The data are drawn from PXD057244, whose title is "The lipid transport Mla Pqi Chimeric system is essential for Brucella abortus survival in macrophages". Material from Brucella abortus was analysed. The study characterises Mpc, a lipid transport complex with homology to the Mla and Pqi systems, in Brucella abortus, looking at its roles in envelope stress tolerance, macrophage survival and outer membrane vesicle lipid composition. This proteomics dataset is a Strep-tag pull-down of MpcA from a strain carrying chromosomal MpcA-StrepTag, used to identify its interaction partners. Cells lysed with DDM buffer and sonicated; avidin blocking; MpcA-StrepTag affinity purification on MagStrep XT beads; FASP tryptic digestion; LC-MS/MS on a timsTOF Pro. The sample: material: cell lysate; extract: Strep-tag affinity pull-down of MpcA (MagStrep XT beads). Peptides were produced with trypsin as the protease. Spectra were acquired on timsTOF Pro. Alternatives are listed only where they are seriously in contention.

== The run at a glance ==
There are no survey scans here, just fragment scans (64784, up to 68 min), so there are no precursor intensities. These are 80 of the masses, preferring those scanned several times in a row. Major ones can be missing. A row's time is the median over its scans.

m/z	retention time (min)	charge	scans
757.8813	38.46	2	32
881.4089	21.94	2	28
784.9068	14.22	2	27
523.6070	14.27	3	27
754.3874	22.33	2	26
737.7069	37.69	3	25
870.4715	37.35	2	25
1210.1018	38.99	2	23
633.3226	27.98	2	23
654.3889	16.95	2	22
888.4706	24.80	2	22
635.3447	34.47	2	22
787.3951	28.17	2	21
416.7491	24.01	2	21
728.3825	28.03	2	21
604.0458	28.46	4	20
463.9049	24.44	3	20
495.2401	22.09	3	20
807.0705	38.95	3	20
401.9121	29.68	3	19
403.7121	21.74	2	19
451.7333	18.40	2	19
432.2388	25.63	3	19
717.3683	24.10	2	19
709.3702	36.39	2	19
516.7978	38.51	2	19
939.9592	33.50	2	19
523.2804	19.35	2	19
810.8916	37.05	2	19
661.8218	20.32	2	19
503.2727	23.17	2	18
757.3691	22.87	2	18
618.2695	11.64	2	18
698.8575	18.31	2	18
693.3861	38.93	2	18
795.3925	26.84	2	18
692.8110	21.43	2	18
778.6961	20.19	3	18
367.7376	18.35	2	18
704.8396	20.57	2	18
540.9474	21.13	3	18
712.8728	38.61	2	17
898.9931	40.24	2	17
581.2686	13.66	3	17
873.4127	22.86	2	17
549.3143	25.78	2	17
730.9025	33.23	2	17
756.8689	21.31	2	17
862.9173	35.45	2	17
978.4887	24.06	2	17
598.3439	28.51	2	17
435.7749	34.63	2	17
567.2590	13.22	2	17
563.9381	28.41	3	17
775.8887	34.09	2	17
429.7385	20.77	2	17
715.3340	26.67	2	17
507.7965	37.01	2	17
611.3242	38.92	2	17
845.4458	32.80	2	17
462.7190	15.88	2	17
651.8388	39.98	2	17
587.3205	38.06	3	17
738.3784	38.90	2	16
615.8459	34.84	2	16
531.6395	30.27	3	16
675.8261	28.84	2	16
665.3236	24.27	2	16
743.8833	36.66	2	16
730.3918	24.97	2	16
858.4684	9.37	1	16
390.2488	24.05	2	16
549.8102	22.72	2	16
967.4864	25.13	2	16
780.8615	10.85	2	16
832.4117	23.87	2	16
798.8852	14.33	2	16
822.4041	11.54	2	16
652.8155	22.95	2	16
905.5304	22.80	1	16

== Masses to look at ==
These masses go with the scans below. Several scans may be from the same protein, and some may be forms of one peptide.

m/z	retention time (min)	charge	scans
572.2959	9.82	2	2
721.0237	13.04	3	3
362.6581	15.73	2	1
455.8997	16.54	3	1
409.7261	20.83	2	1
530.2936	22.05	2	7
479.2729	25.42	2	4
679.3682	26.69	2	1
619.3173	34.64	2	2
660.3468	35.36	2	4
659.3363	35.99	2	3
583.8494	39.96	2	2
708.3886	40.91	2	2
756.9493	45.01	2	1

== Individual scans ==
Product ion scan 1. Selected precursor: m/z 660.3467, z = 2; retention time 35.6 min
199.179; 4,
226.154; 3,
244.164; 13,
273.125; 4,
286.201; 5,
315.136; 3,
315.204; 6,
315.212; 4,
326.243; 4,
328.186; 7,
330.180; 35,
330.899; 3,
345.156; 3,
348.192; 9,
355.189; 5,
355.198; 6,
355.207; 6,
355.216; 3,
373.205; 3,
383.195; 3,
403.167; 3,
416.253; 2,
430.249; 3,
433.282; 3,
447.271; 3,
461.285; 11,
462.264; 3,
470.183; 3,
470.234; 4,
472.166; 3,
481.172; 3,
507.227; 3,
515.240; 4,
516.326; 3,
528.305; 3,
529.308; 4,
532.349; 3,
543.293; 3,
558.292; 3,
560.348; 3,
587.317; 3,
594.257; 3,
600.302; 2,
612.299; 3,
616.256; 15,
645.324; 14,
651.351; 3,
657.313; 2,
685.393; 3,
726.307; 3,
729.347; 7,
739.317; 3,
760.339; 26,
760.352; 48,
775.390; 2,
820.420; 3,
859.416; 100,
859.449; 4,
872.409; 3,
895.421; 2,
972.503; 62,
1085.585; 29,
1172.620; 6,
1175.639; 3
Peptide matches: {"FSILVDSNAEPK": "confident"}
Protein: Glucokinase (glk, P0CB37)
Fragment assignments: 244.164 is y_2; 373.205 is y_3; 558.292 is y_5; 645.324 is y_6; 760.352 is y_7; 859.416 is y_8; 972.503 is y_9; 1085.585 is y_10; 543.293 is y_10(2+); 1172.620 is y_11; 348.192 is b_3; 461.285 is b_4; 560.348 is b_5; 226.154 is y_2-H2O; 355.198 is y_3-H2O; 330.180 is b_3-H2O; 433.282 is a_4; 532.349 is a_5; 651.351 is prec-H2O(2+); 326.243 is int ILV; 328.186 is int LVD

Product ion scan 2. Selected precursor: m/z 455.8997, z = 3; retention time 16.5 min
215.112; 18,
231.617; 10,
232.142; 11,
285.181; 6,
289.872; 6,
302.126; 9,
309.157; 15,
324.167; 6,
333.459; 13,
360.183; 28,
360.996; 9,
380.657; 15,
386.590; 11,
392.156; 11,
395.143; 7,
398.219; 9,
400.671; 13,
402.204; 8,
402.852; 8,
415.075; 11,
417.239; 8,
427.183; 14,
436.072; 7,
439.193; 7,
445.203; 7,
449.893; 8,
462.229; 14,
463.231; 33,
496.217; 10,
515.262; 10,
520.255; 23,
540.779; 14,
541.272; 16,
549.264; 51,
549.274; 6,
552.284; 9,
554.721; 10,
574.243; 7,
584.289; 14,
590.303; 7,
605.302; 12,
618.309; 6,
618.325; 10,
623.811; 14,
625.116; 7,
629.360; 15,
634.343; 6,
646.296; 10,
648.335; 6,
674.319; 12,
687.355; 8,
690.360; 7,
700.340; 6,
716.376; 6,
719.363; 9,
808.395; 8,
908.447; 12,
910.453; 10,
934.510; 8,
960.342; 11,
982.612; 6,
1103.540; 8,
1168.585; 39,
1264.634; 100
Peptide matches: {"TPSRFEVSTEGR": "confident"}
Protein: Glucokinase (glk, P0CB37)
Fragment assignments: 232.142 is y_2; 462.229 is y_4; 231.617 is y_4(2+); 549.264 is y_5; 648.335 is y_6; 540.779 is y_9(2+); 584.289 is y_10(2+); 1264.634 is y_11; 215.112 is y_2-NH3; 445.203 is y_4-NH3; 623.811 is y_11-H2O(2+); 700.340 is b_6-H2O; 449.893 is prec-H2O(3+); 520.255 is int SRFE; 716.376 is int PSRFEV

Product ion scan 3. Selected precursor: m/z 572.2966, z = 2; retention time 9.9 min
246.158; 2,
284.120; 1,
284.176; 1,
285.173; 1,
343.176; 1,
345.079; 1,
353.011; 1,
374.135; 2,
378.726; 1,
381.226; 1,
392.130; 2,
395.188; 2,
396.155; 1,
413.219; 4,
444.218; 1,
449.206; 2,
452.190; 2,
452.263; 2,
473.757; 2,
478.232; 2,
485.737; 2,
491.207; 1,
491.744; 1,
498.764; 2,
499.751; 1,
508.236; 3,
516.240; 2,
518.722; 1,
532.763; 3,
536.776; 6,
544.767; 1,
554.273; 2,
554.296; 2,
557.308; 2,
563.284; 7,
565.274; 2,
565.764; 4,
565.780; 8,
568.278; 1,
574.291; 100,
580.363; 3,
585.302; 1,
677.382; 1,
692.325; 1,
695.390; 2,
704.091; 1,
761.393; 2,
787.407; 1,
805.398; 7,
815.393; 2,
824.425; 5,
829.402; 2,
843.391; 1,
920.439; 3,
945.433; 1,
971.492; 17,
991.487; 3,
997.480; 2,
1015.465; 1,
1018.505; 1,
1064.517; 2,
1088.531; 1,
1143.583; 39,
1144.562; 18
Peptide matches: {"ATFEDKAPHK": "confident"}
Protein: Glucokinase (glk, P0CB37)
Fragment assignments: 284.176 is y_2; 381.226 is y_3; 452.263 is y_4; 580.363 is y_5; 695.390 is y_6; 824.425 is y_7; 971.492 is y_8; 536.776 is y_9(2+); 449.206 is b_4; 692.325 is b_6; 997.480 is b_9; 677.382 is y_6-H2O; 843.391 is b_8-NH3; 563.284 is prec-H2O(2+); 1143.583 is prec

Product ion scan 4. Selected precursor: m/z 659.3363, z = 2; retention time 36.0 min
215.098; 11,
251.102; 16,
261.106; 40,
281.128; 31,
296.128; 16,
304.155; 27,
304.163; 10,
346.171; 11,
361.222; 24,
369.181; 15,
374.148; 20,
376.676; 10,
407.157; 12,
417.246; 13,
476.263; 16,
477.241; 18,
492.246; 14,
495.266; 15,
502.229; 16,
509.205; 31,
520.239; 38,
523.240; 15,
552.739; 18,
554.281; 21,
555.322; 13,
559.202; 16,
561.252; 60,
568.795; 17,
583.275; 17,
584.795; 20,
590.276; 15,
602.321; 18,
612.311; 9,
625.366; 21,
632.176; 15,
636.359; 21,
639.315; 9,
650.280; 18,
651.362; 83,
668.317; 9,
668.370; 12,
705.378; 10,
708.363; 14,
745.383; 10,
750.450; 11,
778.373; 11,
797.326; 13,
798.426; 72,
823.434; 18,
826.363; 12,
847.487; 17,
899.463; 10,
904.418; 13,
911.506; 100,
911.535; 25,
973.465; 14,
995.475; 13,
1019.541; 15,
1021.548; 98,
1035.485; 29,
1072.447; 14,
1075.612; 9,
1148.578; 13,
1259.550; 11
Peptide matches: {"DYQIFPHIER": "confident"}
Protein: Glucokinase (glk, P0CB37)
Fragment assignments: 304.163 is y_2; 417.246 is y_3; 651.362 is y_5; 798.426 is y_6; 911.506 is y_7; 407.157 is b_3; 520.239 is b_4; 1021.548 is y_8-H2O; 502.229 is b_4-H2O; 650.280 is b_5-NH3; 251.102 is a_2; 492.246 is a_4

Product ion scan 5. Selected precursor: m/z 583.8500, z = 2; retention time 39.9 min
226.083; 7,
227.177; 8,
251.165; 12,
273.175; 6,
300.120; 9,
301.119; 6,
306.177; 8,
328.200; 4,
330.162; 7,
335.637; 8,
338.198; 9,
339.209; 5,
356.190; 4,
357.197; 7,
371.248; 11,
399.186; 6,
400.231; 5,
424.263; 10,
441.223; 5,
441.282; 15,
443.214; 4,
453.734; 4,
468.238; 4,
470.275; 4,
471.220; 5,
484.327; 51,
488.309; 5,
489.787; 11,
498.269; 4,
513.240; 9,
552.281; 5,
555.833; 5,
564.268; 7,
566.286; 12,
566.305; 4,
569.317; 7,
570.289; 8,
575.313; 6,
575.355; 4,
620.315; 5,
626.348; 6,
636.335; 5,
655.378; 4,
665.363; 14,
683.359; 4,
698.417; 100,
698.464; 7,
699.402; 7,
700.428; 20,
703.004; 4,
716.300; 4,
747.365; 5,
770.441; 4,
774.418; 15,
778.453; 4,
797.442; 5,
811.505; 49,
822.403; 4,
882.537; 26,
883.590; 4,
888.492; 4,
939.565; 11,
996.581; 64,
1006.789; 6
Peptide matches: {"GLGGAIDVIVPR": "confident"}
Protein: Gamma-glutamyl phosphate reductase (proA, Q57B47)
Fragment assignments: 484.327 is y_4; 698.417 is y_6; 811.505 is y_7; 882.537 is y_8; 939.565 is y_9; 470.275 is y_9(2+); 996.581 is y_10; 356.190 is b_5; 683.359 is b_8; 489.787 is y_10-H2O(2+); 566.286 is b_7-H2O; 665.363 is b_8-H2O; 778.453 is b_9-H2O; 655.378 is a_8

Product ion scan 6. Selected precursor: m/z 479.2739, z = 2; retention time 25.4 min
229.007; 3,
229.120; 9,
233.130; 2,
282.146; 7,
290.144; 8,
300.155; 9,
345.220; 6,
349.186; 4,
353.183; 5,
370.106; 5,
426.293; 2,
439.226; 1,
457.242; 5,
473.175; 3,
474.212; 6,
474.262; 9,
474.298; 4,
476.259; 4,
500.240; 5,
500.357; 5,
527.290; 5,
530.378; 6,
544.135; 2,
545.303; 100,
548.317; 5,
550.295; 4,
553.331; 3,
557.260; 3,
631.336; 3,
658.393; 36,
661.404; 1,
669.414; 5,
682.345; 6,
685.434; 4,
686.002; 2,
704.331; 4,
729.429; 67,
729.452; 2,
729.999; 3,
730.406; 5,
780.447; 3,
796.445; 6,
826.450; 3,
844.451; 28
Peptide matches: {"IDAIAEGIR": "confident"}
Protein: Gamma-glutamyl phosphate reductase (proA, Q57B47)
Fragment assignments: 345.220 is y_3; 474.262 is y_4; 545.303 is y_5; 658.393 is y_6; 729.429 is y_7; 844.451 is y_8; 229.120 is b_2; 300.155 is b_3; 457.242 is y_4-NH3; 527.290 is y_5-H2O; 826.450 is y_8-H2O; 282.146 is b_3-H2O

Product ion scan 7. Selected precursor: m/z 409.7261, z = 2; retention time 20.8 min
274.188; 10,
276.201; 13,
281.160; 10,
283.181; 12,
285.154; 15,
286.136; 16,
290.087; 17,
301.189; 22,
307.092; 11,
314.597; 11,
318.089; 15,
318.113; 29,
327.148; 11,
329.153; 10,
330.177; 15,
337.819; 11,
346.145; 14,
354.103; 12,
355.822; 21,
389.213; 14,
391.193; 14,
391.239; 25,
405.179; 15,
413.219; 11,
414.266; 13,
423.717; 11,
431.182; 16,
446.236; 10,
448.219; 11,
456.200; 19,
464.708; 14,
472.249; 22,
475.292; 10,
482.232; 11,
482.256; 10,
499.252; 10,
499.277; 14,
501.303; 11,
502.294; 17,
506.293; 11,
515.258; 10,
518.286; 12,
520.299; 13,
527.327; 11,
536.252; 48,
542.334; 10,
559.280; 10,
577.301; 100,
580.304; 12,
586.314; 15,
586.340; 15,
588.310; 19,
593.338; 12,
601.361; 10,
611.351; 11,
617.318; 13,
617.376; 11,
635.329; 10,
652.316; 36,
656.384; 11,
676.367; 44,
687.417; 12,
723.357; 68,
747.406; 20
Peptide matches: {"AAVGEMLK": "confident"}
Protein: Gamma-glutamyl phosphate reductase (proA, Q57B47)
Fragment assignments: 391.239 is y_3; 577.301 is y_5; 676.367 is y_6; 747.406 is y_7; 559.280 is y_5-H2O; 330.177 is y_6-NH3(2+); 281.160 is b_4-H2O; 318.113 is int GEM

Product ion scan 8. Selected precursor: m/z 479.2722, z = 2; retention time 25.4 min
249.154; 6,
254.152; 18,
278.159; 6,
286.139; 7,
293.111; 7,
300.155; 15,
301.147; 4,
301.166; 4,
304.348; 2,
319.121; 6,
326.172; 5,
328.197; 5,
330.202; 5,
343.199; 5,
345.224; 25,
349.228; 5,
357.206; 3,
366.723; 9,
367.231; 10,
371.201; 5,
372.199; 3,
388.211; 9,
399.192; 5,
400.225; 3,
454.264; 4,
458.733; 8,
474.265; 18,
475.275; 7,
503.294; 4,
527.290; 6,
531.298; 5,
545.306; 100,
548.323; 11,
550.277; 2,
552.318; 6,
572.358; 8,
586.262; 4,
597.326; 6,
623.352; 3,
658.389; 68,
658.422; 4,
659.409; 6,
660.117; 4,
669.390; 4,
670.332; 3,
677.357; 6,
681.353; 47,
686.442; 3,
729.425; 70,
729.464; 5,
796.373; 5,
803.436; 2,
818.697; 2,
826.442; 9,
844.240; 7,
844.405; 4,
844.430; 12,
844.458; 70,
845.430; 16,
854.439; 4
Same precursor as scan 6 and at about the same time. Recurring here: scan 6's b_3, y_3, y_4, y_5, y_6, y_7 and y_8.
Peptide matches: {"IDAIAEGIR": "confident"}
Protein: Gamma-glutamyl phosphate reductase (proA, Q57B47)
Fragment assignments: 345.224 is y_3; 474.265 is y_4; 545.306 is y_5; 658.389 is y_6; 729.425 is y_7; 844.458 is y_8; 300.155 is b_3; 670.332 is b_7; 328.197 is y_3-NH3; 527.290 is y_5-H2O; 826.442 is y_8-H2O

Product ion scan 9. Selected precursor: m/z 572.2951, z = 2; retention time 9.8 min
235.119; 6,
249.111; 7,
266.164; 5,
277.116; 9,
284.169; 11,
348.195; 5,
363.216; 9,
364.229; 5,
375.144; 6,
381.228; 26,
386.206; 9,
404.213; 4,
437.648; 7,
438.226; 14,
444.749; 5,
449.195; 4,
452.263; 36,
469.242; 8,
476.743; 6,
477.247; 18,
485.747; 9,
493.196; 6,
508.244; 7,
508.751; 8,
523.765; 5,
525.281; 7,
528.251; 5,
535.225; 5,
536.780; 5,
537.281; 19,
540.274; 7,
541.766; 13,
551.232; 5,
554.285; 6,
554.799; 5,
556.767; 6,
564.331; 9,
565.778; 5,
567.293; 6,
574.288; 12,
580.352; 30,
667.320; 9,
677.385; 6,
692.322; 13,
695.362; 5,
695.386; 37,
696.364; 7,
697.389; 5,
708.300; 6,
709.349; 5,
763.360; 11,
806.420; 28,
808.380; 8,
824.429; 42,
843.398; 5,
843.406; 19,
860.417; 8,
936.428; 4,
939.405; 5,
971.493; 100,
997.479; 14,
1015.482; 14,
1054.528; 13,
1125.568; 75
The same precursor as scan 3 and at about the same time. Recurring here: scan 3's y_2, y_3, y_4, y_5, y_6, y_7, y_8 and y_9(2+).
Peptide matches: {"ATFEDKAPHK": "confident"}
Protein: Glucokinase (glk, P0CB37)
Fragment assignments: 284.169 is y_2; 381.228 is y_3; 452.263 is y_4; 580.352 is y_5; 695.386 is y_6; 348.195 is y_6(2+); 824.429 is y_7; 971.493 is y_8; 536.780 is y_9(2+); 449.195 is b_4; 692.322 is b_6; 763.360 is b_7; 860.417 is b_8; 997.479 is b_9; 266.164 is y_2-H2O; 363.216 is y_3-H2O; 677.385 is y_6-H2O; 806.420 is y_7-H2O; 477.247 is y_8-H2O(2+); 1054.528 is y_9-H2O; 843.398 is b_8-NH3; 235.119 is int PH; 277.116 is int FE; 493.196 is int TFED

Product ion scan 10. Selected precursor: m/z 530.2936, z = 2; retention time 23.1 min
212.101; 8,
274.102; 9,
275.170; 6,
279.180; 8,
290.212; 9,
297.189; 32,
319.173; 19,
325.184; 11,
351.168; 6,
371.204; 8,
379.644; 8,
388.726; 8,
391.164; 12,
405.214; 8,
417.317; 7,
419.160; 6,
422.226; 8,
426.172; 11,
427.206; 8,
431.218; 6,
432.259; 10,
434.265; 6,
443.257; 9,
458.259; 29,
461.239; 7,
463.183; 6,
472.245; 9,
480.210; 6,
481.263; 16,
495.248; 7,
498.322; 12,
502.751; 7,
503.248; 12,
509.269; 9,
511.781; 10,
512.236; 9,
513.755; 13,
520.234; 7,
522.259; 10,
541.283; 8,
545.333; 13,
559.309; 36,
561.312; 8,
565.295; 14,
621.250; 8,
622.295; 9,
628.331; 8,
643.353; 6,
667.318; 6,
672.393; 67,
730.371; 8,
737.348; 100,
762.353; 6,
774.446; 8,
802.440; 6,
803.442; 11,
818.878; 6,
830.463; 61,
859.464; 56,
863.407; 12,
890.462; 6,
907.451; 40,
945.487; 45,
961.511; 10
Peptide matches: {"VTGEQILSGR": "probable", "LDGTITPDVK with an M+1 precursor": "unlikely"}
The evidence is split between these peptides.
Protein: Glucokinase (glk, P0CB37)
Fragment assignments (best match): 319.173 is y_3; 432.259 is y_4; 545.333 is y_5; 802.440 is y_7; 859.464 is y_8; 628.331 is b_6; 472.245 is y_9-NH3(2+)

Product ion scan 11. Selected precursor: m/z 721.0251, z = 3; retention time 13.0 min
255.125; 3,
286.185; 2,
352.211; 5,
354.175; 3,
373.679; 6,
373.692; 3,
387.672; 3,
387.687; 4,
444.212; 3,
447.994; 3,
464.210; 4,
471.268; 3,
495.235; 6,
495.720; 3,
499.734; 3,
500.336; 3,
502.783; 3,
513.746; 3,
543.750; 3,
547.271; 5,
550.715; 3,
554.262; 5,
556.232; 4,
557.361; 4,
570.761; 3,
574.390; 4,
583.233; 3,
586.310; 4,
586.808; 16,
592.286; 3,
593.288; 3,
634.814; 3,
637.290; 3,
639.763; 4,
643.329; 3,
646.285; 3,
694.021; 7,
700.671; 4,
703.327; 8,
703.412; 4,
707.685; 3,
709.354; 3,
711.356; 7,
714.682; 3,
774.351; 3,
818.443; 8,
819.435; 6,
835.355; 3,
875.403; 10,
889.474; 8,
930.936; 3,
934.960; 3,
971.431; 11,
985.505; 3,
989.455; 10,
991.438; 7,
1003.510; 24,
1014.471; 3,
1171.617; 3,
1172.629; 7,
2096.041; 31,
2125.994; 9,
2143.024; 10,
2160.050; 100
Peptide matches: unassigned

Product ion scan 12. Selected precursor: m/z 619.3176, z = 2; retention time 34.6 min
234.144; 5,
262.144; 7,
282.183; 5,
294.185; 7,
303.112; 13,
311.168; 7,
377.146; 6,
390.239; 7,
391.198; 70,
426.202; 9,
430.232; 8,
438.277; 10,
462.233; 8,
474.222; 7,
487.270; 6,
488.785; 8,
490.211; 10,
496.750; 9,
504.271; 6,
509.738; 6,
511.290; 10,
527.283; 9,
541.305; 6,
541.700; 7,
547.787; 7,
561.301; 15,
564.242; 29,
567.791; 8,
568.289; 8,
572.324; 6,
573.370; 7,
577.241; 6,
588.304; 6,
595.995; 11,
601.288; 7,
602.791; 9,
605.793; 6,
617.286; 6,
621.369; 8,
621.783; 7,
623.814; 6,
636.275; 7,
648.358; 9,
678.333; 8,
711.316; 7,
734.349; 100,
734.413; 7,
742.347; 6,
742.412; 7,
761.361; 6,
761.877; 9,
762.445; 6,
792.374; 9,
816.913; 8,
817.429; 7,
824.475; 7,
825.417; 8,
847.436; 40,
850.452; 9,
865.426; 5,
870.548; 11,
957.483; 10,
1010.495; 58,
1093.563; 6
Peptide matches: {"NLYLGIC(+57.02)AADK": "confident"}
Protein: Glucokinase (glk, P0CB37)
Fragment assignments: 262.144 is y_2; 564.242 is y_5; 734.349 is y_7; 847.436 is y_8; 1010.495 is y_9; 391.198 is b_3; 561.301 is b_5; 496.750 is y_9-H2O(2+); 303.112 is int C(+57.02)AA; 390.239 is int LYL

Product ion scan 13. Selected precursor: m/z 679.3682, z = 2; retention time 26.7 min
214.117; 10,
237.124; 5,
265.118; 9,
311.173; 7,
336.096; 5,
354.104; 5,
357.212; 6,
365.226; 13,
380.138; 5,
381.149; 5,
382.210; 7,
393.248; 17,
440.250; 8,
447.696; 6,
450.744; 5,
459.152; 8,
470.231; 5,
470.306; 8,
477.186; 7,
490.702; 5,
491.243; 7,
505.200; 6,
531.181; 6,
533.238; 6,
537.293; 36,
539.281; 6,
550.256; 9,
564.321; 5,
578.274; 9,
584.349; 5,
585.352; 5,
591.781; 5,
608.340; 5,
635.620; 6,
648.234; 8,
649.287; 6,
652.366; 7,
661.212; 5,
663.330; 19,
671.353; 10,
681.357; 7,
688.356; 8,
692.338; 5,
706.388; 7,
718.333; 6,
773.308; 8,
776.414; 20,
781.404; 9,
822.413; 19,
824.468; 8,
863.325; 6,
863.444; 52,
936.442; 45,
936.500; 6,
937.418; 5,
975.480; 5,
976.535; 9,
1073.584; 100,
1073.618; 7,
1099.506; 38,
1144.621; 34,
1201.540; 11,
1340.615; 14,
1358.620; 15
Peptide matches: {"AAAAPLSIATSEQK": "confident"}
Protein: Gamma-glutamyl phosphate reductase (proA, Q57B47)
Fragment assignments: 491.243 is y_4; 663.330 is y_6; 776.414 is y_7; 863.444 is y_8; 976.535 is y_9; 1073.584 is y_10; 537.293 is y_10(2+); 1144.621 is y_11; 608.340 is y_12(2+); 214.117 is b_3; 382.210 is b_5; 564.321 is b_7-H2O; 936.500 is b_11-H2O; 311.173 is int AAAP

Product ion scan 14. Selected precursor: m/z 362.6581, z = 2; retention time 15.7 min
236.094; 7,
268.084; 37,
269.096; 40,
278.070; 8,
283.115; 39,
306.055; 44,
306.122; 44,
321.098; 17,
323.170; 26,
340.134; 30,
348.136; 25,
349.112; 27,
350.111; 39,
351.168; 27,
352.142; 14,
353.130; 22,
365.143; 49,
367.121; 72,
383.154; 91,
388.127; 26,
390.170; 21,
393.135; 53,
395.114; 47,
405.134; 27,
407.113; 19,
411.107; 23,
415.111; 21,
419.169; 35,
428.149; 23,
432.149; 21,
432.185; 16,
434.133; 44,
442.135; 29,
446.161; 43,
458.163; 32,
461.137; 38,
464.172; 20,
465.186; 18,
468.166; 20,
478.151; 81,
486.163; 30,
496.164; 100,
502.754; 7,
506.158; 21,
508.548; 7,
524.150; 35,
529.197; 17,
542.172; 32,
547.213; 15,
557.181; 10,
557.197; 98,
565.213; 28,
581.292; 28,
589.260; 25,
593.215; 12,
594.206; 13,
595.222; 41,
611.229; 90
Peptide matches: no reliable match

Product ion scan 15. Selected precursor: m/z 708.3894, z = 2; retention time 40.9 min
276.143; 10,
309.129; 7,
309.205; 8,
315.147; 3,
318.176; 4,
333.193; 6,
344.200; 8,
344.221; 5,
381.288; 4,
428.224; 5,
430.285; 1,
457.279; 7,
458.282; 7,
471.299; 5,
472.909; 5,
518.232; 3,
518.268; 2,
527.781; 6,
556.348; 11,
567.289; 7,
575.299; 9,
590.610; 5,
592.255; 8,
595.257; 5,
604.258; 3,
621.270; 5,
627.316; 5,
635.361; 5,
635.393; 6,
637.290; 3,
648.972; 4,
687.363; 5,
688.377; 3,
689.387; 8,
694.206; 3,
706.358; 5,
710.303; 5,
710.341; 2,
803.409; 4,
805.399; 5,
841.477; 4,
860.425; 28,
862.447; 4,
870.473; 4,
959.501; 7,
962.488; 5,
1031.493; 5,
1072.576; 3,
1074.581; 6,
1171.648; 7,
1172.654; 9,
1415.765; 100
Peptide matches: {"FPVLVGDIGGTNAR": "confident"}
Protein: Glucokinase (glk, P0CB37)
Fragment assignments: 518.268 is y_5; 575.299 is y_6; 688.377 is y_7; 803.409 is y_8; 860.425 is y_9; 959.501 is y_10; 1072.576 is y_11; 1171.648 is y_12; 344.200 is b_3; 457.279 is b_4; 556.348 is b_5; 841.477 is b_8; 527.781 is y_11-H2O(2+); 1415.765 is prec; 1172.654 is y_12 isotope

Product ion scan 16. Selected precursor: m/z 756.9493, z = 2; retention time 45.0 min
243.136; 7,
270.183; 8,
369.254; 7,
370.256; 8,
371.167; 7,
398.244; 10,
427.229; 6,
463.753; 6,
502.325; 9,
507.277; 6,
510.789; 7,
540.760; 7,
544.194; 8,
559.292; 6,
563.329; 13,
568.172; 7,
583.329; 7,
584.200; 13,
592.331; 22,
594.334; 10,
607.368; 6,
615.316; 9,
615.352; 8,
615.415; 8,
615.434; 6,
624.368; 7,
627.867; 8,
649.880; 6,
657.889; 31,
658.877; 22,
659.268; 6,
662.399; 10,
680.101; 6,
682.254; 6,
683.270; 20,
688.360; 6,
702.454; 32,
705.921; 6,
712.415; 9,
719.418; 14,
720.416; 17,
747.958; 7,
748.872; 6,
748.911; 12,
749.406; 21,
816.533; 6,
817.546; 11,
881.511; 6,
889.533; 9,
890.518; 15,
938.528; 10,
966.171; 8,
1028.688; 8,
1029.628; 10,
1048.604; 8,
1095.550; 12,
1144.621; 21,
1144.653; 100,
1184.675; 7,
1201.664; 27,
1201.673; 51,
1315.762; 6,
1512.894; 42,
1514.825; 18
Peptide matches: {"VVLGPGTGLGVAGLFR": "probable"}
Protein: Glucokinase (glk, P0CB37)
Fragment assignments: 563.329 is y_5; 662.399 is y_6; 719.418 is y_7; 889.533 is y_9; 1144.653 is y_12; 1201.673 is y_13; 657.889 is y_14(2+); 369.254 is b_4; 624.368 is b_7; 592.331 is y_13-H2O(2+); 747.958 is prec-H2O(2+); 1512.894 is prec; 270.183 is int VLG

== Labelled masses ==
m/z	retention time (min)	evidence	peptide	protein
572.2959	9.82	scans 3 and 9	ATFEDKAPHK	glk
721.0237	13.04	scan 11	not assigned	-
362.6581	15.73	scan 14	not assigned	-
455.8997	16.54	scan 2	TPSRFEVSTEGR	glk
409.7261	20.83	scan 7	AAVGEMLK	proA
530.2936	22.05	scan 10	VTGEQILSGR	glk
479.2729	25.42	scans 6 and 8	IDAIAEGIR	proA
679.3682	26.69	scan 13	AAAAPLSIATSEQK	proA
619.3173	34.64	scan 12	NLYLGIC(+57.02)AADK	glk
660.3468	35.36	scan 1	FSILVDSNAEPK	glk
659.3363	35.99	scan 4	DYQIFPHIER	glk
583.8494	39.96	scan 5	GLGGAIDVIVPR	proA
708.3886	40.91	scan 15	FPVLVGDIGGTNAR	glk
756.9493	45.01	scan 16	VVLGPGTGLGVAGLFR	glk

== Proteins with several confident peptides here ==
- Scans 1, 2, 3, 4, 9, 10, 12, 15 and 16: 8 peptides of Glucokinase (glk, P0CB37). These scans cover residues 13-38, 142-157, 181-190, 195-204, 208-218, 290-299 and 326-337 of its 343 residues.
- Scans 5, 6, 7, 8 and 13: 4 peptides of Gamma-glutamyl phosphate reductase (proA, Q57B47). These scans cover residues 18-31, 80-88 and 189-208 of its 421 residues.